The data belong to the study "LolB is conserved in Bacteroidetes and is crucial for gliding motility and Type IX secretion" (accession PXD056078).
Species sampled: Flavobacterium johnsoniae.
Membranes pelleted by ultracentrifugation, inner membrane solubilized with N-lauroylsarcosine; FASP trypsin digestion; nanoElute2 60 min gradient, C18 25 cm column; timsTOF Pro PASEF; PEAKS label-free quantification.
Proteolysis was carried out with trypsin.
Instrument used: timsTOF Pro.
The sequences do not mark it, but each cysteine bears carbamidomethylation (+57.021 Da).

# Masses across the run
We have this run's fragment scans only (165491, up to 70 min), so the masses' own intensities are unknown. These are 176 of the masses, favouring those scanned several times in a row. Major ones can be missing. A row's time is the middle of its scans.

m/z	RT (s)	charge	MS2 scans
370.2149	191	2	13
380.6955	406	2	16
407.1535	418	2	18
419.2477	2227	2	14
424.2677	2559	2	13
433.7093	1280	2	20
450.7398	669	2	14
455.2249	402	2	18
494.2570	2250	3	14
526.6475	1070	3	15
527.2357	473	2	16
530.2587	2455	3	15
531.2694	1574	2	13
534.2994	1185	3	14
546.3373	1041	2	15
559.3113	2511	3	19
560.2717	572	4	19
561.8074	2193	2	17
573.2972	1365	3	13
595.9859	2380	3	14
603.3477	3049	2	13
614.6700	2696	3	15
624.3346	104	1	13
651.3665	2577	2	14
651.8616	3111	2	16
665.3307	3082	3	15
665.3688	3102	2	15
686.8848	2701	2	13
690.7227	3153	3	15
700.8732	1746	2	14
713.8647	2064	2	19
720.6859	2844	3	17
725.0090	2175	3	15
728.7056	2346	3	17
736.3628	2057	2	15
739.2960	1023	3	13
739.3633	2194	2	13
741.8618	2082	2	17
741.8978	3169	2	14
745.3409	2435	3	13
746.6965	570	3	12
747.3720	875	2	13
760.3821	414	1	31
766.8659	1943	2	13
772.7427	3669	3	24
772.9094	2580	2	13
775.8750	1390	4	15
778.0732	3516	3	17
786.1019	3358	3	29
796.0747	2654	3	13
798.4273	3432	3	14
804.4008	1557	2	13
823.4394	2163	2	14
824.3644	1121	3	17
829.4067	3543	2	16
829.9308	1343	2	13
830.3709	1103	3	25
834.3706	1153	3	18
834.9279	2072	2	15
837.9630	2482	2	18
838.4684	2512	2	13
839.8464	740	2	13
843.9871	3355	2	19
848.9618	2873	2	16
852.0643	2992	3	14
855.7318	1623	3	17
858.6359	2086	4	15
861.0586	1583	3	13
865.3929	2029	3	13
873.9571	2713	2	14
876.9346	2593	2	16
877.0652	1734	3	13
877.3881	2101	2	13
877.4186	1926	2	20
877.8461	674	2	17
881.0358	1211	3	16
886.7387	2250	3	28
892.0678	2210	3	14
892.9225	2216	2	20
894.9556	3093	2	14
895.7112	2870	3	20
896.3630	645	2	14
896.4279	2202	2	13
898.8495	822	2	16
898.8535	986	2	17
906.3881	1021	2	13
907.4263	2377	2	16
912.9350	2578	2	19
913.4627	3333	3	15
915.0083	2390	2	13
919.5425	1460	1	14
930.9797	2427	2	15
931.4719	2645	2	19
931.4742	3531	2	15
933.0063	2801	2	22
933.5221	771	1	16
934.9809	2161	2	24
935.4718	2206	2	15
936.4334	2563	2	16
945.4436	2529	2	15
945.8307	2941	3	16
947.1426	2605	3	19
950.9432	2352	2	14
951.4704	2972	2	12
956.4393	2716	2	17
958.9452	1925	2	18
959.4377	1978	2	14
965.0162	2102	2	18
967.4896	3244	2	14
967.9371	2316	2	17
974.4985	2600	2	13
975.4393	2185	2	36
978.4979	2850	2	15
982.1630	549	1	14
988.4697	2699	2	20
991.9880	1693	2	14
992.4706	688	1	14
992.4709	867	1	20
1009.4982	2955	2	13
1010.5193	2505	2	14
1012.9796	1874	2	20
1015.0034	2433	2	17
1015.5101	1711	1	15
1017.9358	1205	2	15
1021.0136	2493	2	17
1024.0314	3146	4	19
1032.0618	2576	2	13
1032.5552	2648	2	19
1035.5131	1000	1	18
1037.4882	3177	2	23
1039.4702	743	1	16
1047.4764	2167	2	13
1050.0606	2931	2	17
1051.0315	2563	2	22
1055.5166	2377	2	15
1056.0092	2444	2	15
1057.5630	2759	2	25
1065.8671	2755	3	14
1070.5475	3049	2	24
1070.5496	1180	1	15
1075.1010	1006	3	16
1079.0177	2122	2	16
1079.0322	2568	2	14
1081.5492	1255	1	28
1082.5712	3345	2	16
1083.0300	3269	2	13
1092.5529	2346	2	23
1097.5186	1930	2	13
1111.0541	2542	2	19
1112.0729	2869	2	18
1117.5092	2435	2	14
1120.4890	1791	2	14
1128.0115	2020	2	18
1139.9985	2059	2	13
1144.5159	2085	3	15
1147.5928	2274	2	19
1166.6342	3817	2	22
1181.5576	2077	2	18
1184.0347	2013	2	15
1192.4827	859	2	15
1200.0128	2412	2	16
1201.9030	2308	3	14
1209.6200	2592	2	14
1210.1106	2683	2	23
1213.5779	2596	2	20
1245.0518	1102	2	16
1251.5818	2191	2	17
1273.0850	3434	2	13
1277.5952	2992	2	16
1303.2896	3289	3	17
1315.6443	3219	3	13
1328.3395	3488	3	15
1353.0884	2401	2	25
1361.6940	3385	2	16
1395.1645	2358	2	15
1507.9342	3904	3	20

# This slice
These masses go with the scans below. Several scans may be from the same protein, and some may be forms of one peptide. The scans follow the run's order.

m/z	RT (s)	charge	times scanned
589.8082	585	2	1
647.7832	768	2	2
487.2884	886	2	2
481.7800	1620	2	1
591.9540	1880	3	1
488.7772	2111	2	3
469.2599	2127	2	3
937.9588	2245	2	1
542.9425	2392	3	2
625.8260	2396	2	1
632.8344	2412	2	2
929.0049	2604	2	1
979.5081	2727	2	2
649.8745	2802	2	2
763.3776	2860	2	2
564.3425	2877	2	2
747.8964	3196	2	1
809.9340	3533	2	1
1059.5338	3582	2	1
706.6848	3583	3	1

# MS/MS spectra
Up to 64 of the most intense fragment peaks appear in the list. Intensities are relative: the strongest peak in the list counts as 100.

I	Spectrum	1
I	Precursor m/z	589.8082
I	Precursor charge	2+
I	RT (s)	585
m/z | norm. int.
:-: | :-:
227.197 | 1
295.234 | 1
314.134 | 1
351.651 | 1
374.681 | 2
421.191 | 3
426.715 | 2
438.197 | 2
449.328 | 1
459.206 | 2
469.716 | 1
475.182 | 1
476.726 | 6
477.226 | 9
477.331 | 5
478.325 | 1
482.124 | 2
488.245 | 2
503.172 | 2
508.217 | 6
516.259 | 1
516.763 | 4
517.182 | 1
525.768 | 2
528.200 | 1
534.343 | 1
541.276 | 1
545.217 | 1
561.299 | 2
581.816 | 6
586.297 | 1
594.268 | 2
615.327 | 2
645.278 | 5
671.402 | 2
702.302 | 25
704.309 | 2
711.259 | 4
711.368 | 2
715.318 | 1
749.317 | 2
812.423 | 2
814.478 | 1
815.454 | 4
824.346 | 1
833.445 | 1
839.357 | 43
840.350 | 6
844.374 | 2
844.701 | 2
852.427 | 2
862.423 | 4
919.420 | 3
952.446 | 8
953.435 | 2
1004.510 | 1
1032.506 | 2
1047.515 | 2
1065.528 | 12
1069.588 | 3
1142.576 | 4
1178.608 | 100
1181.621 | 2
Fragment annotation:
mz,ion
421.19,y4
508.22,y5
645.28,y6
702.30,y7
351.65,y7++
839.36,y8
952.45,y9
476.73,y9++
1065.53,y10
534.34,b5
671.40,b6
815.45,b8
488.25,b9++
1032.51,b10
516.76,b10++
314.13,y6-H2O++
1047.52,y10-H2O
1004.51,a10
1178.61,precursor
Call: ILLHGHSGCGK
Estimated confidence: high
Source protein: AAA ATPase, central domain protein (Fjoh_4143, A5FCB4)

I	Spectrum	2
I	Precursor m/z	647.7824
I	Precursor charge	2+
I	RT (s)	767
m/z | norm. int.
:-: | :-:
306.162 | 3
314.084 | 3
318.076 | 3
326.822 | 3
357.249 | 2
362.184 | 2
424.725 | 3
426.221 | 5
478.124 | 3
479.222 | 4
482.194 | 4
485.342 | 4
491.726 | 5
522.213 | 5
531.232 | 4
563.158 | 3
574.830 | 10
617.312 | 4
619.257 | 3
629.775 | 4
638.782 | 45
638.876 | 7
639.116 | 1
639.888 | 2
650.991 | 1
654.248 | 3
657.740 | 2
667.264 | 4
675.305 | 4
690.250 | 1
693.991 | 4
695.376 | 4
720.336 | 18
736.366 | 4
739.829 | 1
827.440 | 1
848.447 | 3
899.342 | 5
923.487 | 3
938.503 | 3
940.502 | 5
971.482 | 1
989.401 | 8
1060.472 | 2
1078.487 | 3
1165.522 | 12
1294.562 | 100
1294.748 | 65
Fragment annotation:
mz,ion
306.16,y2
720.34,y6
424.73,y7++
1078.49,y9
1165.52,y10
690.25,b6
989.40,b9
1060.47,y9-H2O
531.23,y9-NH3++
638.78,precursor-H2O++
1294.56,precursor
Call: ESDDKDVAEMR
Estimated confidence: high
Source protein: AAA ATPase, central domain protein (Fjoh_4143, A5FCB4)

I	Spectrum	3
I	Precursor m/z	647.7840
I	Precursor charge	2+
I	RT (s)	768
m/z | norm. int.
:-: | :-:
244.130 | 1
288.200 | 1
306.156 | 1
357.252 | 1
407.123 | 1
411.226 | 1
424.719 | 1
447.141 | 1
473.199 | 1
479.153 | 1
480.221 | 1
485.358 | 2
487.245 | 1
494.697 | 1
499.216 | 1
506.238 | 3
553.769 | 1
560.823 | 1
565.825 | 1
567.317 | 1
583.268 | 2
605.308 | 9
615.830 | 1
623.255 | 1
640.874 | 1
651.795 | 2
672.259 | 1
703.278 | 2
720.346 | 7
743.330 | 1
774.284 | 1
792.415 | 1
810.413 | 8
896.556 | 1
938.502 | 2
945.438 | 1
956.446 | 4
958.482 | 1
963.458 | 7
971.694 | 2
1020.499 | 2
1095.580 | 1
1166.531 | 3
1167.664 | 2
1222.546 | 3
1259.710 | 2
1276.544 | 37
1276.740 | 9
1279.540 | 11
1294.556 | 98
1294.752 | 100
The same precursor as scan 2 and at about the same time. The peaks in common include scan 2's y2, y6 and y7++.
Fragment annotation:
mz,ion
306.16,y2
506.24,y4
605.31,y5
720.35,y6
424.72,y7++
963.46,y8
583.27,y10++
447.14,b4
945.44,y8-H2O
672.26,b6-H2O
1294.56,precursor
Call: ESDDKDVAEMR
Estimated confidence: fairly high
Source protein: AAA ATPase, central domain protein (Fjoh_4143, A5FCB4)

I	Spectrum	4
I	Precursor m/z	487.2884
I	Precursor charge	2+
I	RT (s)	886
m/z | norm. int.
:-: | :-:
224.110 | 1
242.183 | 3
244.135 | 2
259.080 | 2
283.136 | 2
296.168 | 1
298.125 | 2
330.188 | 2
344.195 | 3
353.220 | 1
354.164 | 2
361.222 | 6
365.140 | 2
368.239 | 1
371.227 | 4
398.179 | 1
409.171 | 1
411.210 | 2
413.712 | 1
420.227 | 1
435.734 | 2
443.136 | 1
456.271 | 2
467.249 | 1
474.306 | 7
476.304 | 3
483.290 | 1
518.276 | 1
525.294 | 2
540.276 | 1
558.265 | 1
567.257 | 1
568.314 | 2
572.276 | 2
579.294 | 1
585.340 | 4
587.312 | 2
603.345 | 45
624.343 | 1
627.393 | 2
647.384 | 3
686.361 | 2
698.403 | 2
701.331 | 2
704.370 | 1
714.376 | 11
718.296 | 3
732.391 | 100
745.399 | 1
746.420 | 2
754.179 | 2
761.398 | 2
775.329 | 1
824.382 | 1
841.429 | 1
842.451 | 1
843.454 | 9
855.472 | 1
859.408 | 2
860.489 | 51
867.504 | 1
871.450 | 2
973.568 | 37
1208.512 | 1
Fragment annotation:
mz,ion
361.22,y3
474.31,y4
603.35,y5
732.39,y6
860.49,y7
242.18,b2
371.23,b3
344.20,y3-NH3
585.34,y5-H2O
714.38,y6-H2O
843.45,y7-NH3
353.22,b3-H2O
973.57,precursor
Call: LKEEIVSR
Estimated confidence: high
Source protein: Nicotinamide phosphoribosyltransferase (Fjoh_0745, A5FLZ1)

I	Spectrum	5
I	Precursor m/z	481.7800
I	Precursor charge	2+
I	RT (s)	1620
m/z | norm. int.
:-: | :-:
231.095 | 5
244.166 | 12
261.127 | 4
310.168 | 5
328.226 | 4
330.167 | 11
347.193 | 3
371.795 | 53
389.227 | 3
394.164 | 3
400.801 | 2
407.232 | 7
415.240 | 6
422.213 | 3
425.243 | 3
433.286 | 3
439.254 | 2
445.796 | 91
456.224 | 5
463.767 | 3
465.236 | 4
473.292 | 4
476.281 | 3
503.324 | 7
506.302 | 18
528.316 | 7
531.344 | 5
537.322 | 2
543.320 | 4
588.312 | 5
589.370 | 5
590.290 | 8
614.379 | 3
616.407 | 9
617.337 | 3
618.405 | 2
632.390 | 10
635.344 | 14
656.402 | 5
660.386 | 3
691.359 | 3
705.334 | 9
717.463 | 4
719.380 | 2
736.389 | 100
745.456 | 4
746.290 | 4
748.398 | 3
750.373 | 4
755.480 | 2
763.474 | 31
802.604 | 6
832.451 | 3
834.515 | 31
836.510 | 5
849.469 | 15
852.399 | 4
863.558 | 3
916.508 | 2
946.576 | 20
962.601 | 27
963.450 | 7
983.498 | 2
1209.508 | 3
Fragment annotation:
mz,ion
244.17,y2
407.23,y3
506.30,y4
635.34,y5
736.39,y6
849.47,y7
425.24,y7++
328.23,b3
617.34,y5-H2O
832.45,y7-NH3
439.25,b4-H2O
330.17,internal TEV
Call: LITEVYPK
Estimated confidence: high
Source protein: Nicotinamide phosphoribosyltransferase (Fjoh_0745, A5FLZ1)

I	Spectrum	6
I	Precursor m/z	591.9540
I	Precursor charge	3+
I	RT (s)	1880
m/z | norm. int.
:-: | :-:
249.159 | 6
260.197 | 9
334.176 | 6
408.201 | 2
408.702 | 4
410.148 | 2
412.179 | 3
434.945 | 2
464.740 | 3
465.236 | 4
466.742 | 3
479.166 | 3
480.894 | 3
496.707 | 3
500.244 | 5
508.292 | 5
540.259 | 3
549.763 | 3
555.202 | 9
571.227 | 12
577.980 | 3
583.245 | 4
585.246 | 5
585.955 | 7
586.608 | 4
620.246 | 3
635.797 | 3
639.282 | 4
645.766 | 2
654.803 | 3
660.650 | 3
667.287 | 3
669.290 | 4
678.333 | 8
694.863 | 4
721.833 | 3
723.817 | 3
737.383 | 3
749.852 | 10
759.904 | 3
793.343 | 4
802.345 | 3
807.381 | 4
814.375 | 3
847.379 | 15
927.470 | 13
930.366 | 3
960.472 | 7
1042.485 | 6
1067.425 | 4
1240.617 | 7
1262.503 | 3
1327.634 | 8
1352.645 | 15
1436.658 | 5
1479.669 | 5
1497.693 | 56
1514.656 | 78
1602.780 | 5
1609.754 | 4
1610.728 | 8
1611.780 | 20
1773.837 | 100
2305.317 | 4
Fragment annotation:
mz,ion
260.20,y2
814.38,y8
927.47,y9
1042.49,y10
480.89,y13+++
1497.69,y14
334.18,b3
847.38,b7
960.47,b8
1514.66,b14
654.80,y12-H2O++
1479.67,y14-H2O
540.26,b9-H2O++
1610.73,b15-NH3
249.16,a2
585.96,precursor-H2O+++
1773.84,precursor
Call: YLGNHFDIHGGGMDLK
Estimated confidence: fairly high
Source protein: Cysteine--tRNA ligase (cysS, A5FHM5)

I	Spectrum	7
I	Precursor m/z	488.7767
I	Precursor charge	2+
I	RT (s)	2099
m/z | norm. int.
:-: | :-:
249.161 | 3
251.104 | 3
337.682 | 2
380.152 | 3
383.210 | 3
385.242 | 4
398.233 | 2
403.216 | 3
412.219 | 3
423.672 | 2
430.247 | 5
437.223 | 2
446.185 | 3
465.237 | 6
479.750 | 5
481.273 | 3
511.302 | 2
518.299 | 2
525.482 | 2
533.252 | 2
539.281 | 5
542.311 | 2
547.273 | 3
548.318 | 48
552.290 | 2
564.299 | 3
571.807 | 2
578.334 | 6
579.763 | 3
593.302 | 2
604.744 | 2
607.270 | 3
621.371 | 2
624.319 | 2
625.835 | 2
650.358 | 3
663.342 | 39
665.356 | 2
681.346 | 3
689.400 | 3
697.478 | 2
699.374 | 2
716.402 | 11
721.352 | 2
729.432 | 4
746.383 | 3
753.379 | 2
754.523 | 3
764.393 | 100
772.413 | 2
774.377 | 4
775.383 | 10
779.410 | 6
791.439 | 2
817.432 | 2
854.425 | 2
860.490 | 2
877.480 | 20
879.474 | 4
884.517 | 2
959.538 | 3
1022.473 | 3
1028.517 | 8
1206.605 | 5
Fragment annotation:
mz,ion
548.32,y4
663.34,y5
764.39,y6
877.48,y7
746.38,y6-H2O
Call: VLTDYLPR
Estimated confidence: fairly high
Source protein: Nicotinamide phosphoribosyltransferase (Fjoh_0745, A5FLZ1)

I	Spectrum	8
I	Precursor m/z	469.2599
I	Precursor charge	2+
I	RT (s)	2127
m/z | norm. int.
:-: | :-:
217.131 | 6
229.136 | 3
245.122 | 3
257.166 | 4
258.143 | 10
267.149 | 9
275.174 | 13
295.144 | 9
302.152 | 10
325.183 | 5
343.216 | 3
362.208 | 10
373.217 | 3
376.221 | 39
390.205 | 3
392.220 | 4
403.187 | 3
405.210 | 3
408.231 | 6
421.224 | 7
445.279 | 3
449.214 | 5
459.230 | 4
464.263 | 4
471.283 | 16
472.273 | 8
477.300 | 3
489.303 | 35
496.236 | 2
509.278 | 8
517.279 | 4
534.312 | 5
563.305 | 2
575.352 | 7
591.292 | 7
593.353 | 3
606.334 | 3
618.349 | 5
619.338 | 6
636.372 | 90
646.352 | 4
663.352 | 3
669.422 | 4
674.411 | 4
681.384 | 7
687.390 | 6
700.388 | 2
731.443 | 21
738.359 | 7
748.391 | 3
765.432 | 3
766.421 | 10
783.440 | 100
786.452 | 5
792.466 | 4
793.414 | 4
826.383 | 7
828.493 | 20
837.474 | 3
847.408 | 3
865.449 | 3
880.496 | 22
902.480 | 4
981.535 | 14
Fragment annotation:
mz,ion
275.17,y2
376.22,y3
489.30,y4
636.37,y5
783.44,y6
392.22,y6++
880.50,y7
302.15,b3
449.21,b4
663.35,b6
258.14,y2-NH3
472.27,y4-NH3
619.34,y5-NH3
765.43,y6-H2O
766.42,y6-NH3
421.22,a4
267.15,internal FF-CO
295.14,internal FF
362.21,internal FLT
408.23,internal FFL
509.28,internal FFLT
606.33,internal PFFLT
Call: GPFFLTQK
Estimated confidence: high
Source protein: Short-chain dehydrogenase/reductase SDR (Fjoh_4280, A5FBX9)

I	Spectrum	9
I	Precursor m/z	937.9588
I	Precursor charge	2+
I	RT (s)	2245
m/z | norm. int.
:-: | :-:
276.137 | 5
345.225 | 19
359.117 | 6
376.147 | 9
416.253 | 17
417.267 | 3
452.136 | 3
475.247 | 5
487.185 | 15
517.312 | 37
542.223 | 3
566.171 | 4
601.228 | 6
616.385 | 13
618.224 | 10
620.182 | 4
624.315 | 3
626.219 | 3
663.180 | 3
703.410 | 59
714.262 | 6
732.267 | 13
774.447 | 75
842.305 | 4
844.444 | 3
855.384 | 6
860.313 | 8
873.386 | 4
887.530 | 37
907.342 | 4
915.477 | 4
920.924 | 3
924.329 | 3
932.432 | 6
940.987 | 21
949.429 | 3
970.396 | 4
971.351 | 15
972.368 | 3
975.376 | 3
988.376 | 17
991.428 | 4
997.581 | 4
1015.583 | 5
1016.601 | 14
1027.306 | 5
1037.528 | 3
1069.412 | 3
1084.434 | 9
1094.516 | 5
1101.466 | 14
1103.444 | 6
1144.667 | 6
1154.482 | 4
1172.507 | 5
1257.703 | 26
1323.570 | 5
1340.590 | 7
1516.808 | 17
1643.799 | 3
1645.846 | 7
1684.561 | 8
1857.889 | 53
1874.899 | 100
Fragment annotation:
mz,ion
345.23,y3
517.31,y5
616.39,y6
703.41,y7
774.45,y8
887.53,y9
1015.58,y10
1257.70,y12
1516.81,y14
1645.85,y15
359.12,b3
487.19,b4
618.22,b5
732.27,b6
860.31,b7
988.38,b8
1101.47,b9
1172.51,b10
1643.80,b15
997.58,y10-H2O
714.26,b6-H2O
842.31,b7-H2O
971.35,b8-NH3
1084.43,b9-NH3
1154.48,b10-H2O
1340.59,b12-H2O
Call: DNEQMNQQIASVTALGR
Estimated confidence: high
Source protein: Short-chain dehydrogenase/reductase SDR (Fjoh_4280, A5FBX9)

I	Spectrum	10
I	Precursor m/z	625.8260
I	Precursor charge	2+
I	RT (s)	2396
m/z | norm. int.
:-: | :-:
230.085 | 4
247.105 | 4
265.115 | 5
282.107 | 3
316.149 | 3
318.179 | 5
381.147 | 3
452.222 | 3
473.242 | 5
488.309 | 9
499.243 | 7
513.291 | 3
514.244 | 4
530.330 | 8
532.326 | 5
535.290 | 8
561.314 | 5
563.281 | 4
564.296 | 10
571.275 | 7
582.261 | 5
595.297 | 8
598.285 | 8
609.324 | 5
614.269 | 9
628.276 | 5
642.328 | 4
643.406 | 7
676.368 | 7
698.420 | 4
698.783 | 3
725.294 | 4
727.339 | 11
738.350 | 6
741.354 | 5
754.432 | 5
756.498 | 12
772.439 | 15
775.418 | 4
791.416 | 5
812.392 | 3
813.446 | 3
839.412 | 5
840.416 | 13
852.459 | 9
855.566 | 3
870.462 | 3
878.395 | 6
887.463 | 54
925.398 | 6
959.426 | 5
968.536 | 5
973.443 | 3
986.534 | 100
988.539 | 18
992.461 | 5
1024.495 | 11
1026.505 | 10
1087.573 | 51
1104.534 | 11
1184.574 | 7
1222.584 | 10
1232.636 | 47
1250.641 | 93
Fragment annotation:
mz,ion
488.31,y4
772.44,y6
887.46,y7
986.53,y8
1087.57,y9
265.12,b2
1104.53,b9
754.43,y6-H2O
968.54,y8-H2O
535.29,y9-H2O++
247.11,b2-H2O
973.44,b8-H2O
1250.64,precursor
316.15,internal TVD
Call: YTVDFHDILK
Estimated confidence: high
Source protein: Cysteine--tRNA ligase (cysS, A5FHM5)

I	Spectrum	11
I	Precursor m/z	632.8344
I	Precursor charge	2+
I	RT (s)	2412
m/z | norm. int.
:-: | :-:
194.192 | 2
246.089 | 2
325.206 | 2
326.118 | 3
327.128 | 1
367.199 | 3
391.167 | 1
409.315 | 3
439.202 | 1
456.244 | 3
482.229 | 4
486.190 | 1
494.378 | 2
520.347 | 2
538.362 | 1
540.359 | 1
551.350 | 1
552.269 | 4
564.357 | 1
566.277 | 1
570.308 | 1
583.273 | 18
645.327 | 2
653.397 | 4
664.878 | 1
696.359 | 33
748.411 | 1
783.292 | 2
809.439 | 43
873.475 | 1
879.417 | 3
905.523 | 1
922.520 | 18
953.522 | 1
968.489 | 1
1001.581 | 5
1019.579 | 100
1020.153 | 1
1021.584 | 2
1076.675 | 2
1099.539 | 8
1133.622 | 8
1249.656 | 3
Fragment annotation:
mz,ion
367.20,y3
482.23,y4
583.27,y5
696.36,y6
809.44,y7
922.52,y8
1019.58,y9
1133.62,y10
246.09,b2
1001.58,y9-H2O
326.12,b3-NH3
439.20,b4-NH3
538.36,internal PLLLT
Call: MNPLLLTDGYK
Estimated confidence: high
Source protein: Nicotinamide phosphoribosyltransferase (Fjoh_0745, A5FLZ1)

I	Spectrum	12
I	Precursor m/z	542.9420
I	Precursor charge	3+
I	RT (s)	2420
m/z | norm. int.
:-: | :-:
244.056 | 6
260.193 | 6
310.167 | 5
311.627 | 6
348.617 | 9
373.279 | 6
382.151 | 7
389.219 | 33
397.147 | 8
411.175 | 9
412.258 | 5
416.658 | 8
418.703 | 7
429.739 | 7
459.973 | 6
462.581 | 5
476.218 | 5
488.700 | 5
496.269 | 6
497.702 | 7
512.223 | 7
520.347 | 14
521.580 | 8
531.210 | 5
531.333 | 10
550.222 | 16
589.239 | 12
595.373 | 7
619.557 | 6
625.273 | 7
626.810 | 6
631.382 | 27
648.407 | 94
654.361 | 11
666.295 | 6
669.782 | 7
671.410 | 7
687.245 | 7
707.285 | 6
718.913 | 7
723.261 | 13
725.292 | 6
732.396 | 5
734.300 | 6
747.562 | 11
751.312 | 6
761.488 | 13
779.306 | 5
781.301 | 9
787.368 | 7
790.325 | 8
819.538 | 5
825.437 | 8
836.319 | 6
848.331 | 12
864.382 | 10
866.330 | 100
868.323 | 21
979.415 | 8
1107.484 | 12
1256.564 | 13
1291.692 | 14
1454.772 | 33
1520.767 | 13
Fragment annotation:
mz,ion
260.19,y2
373.28,y3
520.35,y4
648.41,y5
761.49,y6
1291.69,y11
1454.77,y12
866.33,b8
979.42,b9
1107.48,b10
631.38,y5-NH3
589.24,b5-H2O
848.33,b8-H2O
389.22,internal IQF
550.22,internal YRDD
Call: DGYRDDSGIQFLIK
Estimated confidence: high
Source protein: CMP deaminase (BKM63_04000, A0A1J7BXK4)

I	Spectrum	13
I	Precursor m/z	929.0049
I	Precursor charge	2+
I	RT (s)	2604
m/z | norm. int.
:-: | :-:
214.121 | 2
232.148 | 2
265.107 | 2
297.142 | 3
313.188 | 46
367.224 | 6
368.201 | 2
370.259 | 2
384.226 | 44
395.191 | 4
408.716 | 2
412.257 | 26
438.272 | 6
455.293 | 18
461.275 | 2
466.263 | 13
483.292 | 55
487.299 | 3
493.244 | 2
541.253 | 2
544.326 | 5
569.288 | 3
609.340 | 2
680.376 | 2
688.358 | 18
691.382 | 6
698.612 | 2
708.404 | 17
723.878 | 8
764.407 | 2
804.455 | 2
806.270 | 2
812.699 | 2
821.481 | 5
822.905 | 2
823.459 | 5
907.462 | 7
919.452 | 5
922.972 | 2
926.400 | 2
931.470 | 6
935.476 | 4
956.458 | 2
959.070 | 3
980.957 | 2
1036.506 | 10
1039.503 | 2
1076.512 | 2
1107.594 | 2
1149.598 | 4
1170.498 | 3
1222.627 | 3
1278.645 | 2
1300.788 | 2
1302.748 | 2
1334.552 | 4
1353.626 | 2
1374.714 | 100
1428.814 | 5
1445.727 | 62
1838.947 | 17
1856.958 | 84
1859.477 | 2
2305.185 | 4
Fragment annotation:
mz,ion
487.30,y5
544.33,y6
691.38,y7
907.46,y9
1036.51,y10
1149.60,y11
1374.71,y14
1445.73,y15
214.12,b2
313.19,b3
412.26,b4
483.29,b5
708.40,b8
821.48,b9
764.41,y16-NH3++
466.26,b5-NH3
804.46,b9-NH3
384.23,internal NVVA
Call: VNVVAPGAIETDFGGGVVR
Estimated confidence: high
Source protein: Short-chain dehydrogenase/reductase SDR (Fjoh_4280, A5FBX9)

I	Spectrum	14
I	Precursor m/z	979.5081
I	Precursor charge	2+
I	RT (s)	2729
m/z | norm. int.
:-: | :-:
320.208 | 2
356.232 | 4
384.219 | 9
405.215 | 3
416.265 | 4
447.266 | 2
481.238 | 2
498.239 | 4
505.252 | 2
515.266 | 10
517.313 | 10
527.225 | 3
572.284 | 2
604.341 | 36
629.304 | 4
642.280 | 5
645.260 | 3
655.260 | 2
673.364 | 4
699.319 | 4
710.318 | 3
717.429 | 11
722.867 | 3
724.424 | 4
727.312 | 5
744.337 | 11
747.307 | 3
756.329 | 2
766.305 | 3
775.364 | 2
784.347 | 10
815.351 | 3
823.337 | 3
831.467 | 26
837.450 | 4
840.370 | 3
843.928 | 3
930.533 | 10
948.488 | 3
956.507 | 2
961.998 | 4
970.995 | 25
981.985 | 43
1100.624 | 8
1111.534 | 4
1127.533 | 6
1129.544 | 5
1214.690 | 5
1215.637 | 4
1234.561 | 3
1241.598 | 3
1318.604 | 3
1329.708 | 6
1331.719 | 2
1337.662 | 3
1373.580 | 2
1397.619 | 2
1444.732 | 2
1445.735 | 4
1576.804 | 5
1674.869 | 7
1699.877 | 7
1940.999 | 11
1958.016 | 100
Fragment annotation:
mz,ion
416.27,y4
517.31,y5
604.34,y6
717.43,y7
831.47,y8
930.53,y9
1100.62,y11
1214.69,y13
1329.71,y14
837.45,y17++
384.22,b4
515.27,b5
629.30,b6
744.34,b7
1127.53,b12
1241.60,b13
498.24,b5-NH3
727.31,b7-NH3
840.37,b9-H2O
1337.66,b14-NH3
356.23,a4
971.00,precursor-NH3++
1958.02,precursor
Call: GLNVMNDGGGIVNISTGLAR
Estimated confidence: high
Source protein: Short-chain dehydrogenase/reductase SDR (Fjoh_4280, A5FBX9)

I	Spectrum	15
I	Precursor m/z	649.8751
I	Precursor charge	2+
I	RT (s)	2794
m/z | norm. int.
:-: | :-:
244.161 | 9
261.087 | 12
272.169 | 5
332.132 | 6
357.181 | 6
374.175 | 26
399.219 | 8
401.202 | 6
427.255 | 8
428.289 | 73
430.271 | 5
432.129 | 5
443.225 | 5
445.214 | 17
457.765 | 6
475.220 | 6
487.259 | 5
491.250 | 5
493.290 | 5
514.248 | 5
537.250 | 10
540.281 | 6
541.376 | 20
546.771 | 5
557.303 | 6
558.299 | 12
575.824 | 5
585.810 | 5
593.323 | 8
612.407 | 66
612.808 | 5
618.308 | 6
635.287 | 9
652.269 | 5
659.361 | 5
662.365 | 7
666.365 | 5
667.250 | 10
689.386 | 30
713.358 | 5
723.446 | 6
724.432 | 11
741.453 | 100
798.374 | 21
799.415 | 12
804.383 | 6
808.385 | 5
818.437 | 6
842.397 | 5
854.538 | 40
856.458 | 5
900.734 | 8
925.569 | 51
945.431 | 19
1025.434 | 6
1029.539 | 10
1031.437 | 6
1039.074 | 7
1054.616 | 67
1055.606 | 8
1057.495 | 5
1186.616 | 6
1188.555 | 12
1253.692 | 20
Fragment annotation:
mz,ion
428.29,y4
541.38,y5
612.41,y6
741.45,y7
854.54,y8
925.57,y9
1054.62,y10
374.18,b3
445.21,b4
558.30,b5
723.45,y7-H2O
724.43,y7-NH3
540.28,b5-H2O
427.26,internal LEAL
Call: LMEALEALPAIK
Estimated confidence: high
Source protein: Cysteine--tRNA ligase (cysS, A5FHM5)

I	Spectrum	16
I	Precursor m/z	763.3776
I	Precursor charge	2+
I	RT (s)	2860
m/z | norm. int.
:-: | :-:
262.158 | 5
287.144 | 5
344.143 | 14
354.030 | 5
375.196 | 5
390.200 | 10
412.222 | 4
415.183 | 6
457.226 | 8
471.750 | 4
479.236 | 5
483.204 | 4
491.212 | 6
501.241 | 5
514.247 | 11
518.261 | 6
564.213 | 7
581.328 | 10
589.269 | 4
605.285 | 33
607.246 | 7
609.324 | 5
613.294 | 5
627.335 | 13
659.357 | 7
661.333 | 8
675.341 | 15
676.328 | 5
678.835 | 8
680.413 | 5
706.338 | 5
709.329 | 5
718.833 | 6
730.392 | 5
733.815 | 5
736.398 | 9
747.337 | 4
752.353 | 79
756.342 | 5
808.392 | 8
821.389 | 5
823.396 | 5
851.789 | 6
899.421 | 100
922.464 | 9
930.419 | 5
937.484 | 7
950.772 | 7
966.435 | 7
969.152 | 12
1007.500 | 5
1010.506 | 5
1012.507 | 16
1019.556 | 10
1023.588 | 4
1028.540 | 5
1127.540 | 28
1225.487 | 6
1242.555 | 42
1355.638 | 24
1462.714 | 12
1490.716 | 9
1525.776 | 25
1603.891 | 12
Fragment annotation:
mz,ion
390.20,y3
518.26,y4
605.29,y5
752.35,y6
899.42,y7
1012.51,y8
1127.54,y9
1242.56,y10
1355.64,y11
514.25,b5
627.34,b6
609.32,b6-H2O
344.14,internal LDD
415.18,internal ALDD
457.23,internal LDDL
491.21,internal DDLF
Call: VALDDLFFSQENK
Estimated confidence: high
Source protein: AAA ATPase, central domain protein (Fjoh_4143, A5FCB4)

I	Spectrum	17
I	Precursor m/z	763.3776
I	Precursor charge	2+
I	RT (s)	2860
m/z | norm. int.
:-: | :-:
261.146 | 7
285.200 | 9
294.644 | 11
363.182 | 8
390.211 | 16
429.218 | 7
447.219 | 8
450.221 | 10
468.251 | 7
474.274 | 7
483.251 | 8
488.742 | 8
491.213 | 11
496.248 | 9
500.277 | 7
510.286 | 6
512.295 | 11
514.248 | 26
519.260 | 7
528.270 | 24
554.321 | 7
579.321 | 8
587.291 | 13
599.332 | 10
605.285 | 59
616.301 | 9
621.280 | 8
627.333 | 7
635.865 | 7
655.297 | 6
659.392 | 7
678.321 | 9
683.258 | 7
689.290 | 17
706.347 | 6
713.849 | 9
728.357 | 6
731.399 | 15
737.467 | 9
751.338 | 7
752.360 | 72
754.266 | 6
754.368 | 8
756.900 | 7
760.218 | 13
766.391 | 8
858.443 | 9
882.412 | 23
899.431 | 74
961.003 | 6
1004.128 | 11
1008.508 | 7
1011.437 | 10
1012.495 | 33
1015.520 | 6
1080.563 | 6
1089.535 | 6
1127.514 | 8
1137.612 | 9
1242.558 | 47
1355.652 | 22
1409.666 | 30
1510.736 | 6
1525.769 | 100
Same precursor as scan 16 and at about the same time. Recurring here: that scan's b5, b6, y5, y6, y7, y8, y10 and y11.
Fragment annotation:
mz,ion
605.29,y5
752.36,y6
899.43,y7
450.22,y7++
1012.50,y8
1242.56,y10
1355.65,y11
678.32,y11++
713.85,y12++
514.25,b5
627.33,b6
1008.51,b9
882.41,y7-NH3
1409.67,y12-NH3
496.25,b5-H2O
754.37,precursor-H2O++
491.21,internal DDLF
Call: VALDDLFFSQENK
Estimated confidence: high
Source protein: AAA ATPase, central domain protein (Fjoh_4143, A5FCB4)

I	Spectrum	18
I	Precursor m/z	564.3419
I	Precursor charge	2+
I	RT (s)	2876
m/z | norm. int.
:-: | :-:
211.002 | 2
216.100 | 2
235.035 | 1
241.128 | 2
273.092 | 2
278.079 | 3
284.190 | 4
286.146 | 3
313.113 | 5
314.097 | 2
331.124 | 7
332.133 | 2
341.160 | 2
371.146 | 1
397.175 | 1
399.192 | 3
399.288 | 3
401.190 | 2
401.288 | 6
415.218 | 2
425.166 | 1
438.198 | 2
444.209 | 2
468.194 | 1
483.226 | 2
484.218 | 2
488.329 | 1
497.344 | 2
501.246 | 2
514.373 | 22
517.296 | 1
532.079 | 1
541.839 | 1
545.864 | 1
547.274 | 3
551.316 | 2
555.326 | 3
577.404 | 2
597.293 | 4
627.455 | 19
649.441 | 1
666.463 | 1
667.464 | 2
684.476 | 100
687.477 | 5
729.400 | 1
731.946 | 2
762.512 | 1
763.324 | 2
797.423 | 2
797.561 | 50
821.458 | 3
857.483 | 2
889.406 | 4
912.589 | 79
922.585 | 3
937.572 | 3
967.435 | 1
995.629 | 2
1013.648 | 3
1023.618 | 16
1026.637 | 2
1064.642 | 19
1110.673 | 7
Fragment annotation:
mz,ion
401.29,y3
514.37,y4
627.46,y5
684.48,y6
797.56,y7
399.29,y7++
912.59,y8
1013.65,y9
216.10,b2
331.12,b3
444.21,b4
497.34,y4-NH3
995.63,y9-H2O
313.11,b3-H2O
314.10,b3-NH3
483.23,b5-H2O
597.29,b6-NH3
Call: NTDLGLLLIR
Estimated confidence: low
Other contenders: NTDLGLLLLR (low)
I/L variants: identical fragment masses.
Source protein: Putative oxidoreductase (SAMN05444388_104277, A0A1M5MS81)

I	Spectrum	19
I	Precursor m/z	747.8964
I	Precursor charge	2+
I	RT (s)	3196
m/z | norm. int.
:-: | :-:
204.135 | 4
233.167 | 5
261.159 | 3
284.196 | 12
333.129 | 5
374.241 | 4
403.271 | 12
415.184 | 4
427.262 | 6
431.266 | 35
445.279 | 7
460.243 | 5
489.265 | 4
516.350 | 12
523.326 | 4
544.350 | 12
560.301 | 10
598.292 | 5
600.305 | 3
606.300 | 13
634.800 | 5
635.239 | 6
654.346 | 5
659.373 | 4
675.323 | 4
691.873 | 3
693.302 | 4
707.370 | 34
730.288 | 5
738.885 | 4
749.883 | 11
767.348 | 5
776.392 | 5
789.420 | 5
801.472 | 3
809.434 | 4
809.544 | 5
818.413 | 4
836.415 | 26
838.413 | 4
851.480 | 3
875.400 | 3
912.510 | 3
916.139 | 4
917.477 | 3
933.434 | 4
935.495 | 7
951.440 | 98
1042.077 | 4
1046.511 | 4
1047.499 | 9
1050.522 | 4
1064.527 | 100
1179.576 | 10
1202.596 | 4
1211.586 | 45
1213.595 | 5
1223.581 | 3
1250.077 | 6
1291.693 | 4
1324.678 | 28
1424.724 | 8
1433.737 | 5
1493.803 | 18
Fragment annotation:
mz,ion
204.14,y2
445.28,y4
560.30,y5
707.37,y6
836.42,y7
951.44,y8
1064.53,y9
1211.59,y10
606.30,y10++
1324.68,y11
284.20,b3
431.27,b4
544.35,b5
659.37,b6
935.50,b8
1050.52,b9
818.41,y7-H2O
933.43,y8-H2O
1046.51,y9-H2O
1047.50,y9-NH3
917.48,b8-H2O
403.27,a4
738.89,precursor-H2O++
233.17,internal LF-CO
261.16,internal LF
374.24,internal LFL
Call: AVLFLDEFDQIGK
Estimated confidence: high
Source protein: AAA ATPase, central domain protein (Fjoh_4143, A5FCB4)

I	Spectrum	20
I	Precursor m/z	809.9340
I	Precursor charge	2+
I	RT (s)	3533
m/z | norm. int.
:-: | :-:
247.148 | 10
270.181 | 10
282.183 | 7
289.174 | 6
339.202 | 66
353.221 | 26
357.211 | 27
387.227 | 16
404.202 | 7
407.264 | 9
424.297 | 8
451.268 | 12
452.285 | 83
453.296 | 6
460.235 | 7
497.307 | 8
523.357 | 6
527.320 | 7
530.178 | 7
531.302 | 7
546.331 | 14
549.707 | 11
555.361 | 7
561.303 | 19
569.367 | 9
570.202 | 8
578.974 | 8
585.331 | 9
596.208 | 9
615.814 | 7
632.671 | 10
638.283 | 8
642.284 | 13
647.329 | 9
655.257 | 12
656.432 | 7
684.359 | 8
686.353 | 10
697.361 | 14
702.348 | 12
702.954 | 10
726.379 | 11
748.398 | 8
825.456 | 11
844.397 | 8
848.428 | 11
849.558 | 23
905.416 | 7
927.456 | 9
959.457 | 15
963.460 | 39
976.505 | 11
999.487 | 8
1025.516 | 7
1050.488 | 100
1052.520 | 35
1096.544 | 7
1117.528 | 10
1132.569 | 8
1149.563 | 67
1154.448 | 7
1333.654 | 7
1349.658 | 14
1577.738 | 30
Fragment annotation:
mz,ion
561.30,y4
848.43,y6
963.46,y7
1050.49,y8
1149.56,y9
1349.66,y11
270.18,b3
357.21,b4
569.37,b6
339.20,b4-H2O
452.29,b5-H2O
Call: GIVSIVSDTWDLWK
Estimated confidence: high
Source protein: Nicotinamide phosphoribosyltransferase (Fjoh_0745, A5FLZ1)

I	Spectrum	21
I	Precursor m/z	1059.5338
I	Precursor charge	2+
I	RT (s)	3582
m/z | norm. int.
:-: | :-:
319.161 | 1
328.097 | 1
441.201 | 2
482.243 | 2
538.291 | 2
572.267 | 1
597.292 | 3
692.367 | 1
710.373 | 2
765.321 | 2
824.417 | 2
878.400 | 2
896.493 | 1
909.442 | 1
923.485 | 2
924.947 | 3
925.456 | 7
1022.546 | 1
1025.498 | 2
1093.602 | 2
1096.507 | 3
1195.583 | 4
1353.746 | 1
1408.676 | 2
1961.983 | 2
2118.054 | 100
Fragment annotation:
mz,ion
765.32,y6
878.40,y7
1096.51,y9
1195.58,y10
1408.68,y13
924.95,y17++
1961.98,y18
597.29,b6
710.37,b7
824.42,b9
923.49,b10
1022.55,b11
1093.60,b12
1353.75,b14
692.37,b7-H2O
2118.05,precursor
441.20,internal LPDD
925.46,y17++ isotope
Call: VGLPDDIGGVVAFLCTEEAR
Estimated confidence: high
Source protein: Short-chain dehydrogenase/reductase SDR (Fjoh_4280, A5FBX9)

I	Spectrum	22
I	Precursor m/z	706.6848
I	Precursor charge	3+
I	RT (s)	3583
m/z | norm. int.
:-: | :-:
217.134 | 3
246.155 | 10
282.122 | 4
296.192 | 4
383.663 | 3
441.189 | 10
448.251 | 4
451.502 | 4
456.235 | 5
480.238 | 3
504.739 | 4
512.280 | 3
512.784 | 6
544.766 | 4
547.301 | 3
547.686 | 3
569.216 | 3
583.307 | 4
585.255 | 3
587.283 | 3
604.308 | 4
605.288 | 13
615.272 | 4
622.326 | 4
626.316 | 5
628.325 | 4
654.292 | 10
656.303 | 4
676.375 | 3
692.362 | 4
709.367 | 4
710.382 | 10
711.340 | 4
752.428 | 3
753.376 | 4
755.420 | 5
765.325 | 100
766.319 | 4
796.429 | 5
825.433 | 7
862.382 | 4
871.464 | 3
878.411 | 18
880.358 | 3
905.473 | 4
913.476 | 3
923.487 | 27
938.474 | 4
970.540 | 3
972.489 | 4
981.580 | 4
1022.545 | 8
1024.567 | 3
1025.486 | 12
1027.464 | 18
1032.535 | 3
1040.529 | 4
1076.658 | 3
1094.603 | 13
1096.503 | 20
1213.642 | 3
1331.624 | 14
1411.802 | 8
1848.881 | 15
Same neutral mass as scan 21, in a different charge state and at about the same time. Recurring here: scan 21's b7, b10, b11, y6, y7 and y9.
Fragment annotation:
mz,ion
246.16,y2
605.29,y5
765.33,y6
878.41,y7
1025.49,y8
1096.50,y9
1848.88,y17
710.38,b7
923.49,b10
1022.55,b11
587.28,y5-H2O
972.49,y18-H2O++
692.36,b7-H2O
905.47,b10-H2O
Call: VGLPDDIGGVVAFLCTEEAR
Estimated confidence: fairly high
Source protein: Short-chain dehydrogenase/reductase SDR (Fjoh_4280, A5FBX9)

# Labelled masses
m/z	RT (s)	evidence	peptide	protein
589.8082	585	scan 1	ILLHGHSGCGK	AAA ATPase, central domain protein (A5FCB4)
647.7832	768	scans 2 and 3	ESDDKDVAEMR	AAA ATPase, central domain protein (A5FCB4)
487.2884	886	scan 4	LKEEIVSR	Nicotinamide phosphoribosyltransferase (A5FLZ1)
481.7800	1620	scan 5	LITEVYPK	Nicotinamide phosphoribosyltransferase (A5FLZ1)
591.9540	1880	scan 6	YLGNHFDIHGGGMDLK	cysS
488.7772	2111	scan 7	VLTDYLPR	Nicotinamide phosphoribosyltransferase (A5FLZ1)
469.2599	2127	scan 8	GPFFLTQK	Short-chain dehydrogenase/reductase SDR (A5FBX9)
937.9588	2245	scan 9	DNEQMNQQIASVTALGR	Short-chain dehydrogenase/reductase SDR (A5FBX9)
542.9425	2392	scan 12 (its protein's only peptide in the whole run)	DGYRDDSGIQFLIK	CMP deaminase (A0A1J7BXK4) (rests on one peptide)
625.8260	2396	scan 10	YTVDFHDILK	cysS
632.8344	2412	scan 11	MNPLLLTDGYK	Nicotinamide phosphoribosyltransferase (A5FLZ1)
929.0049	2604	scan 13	VNVVAPGAIETDFGGGVVR	Short-chain dehydrogenase/reductase SDR (A5FBX9)
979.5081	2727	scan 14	GLNVMNDGGGIVNISTGLAR	Short-chain dehydrogenase/reductase SDR (A5FBX9)
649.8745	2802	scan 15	LMEALEALPAIK	cysS
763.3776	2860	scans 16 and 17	VALDDLFFSQENK	AAA ATPase, central domain protein (A5FCB4)
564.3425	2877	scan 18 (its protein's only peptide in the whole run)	NTDLGLLLIR (I or L uncertain)	Putative oxidoreductase (A0A1M5MS81) (rests on one peptide)
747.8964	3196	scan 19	AVLFLDEFDQIGK	AAA ATPase, central domain protein (A5FCB4)
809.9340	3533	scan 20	GIVSIVSDTWDLWK	Nicotinamide phosphoribosyltransferase (A5FLZ1)
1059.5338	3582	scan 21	VGLPDDIGGVVAFLCTEEAR	Short-chain dehydrogenase/reductase SDR (A5FBX9)
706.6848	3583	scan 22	VGLPDDIGGVVAFLCTEEAR	Short-chain dehydrogenase/reductase SDR (A5FBX9)

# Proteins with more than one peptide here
- Scans 1, 2, 3, 16, 17 and 19: 4 peptides of AAA ATPase, central domain protein (Fjoh_4143, A5FCB4). These scans cover residues 14-26, 53-63, 110-122 and 125-135 of its 243 residues.
- Scans 4, 5, 7, 11 and 20: 5 peptides of Nicotinamide phosphoribosyltransferase (Fjoh_0745, A5FLZ1). These scans cover residues 1-11 and 258-295 of its 489 residues.
- Scans 6, 10 and 15: 3 peptides of Cysteine--tRNA ligase (cysS, A5FHM5). These scans cover residues 109-118, 237-252 and 348-359 of its 492 residues.
- Scans 8, 9, 13, 14, 21 and 22: 5 peptides of Short-chain dehydrogenase/reductase SDR (Fjoh_4280, A5FBX9). These scans cover residues 123-150 and 184-239 of its 254 residues.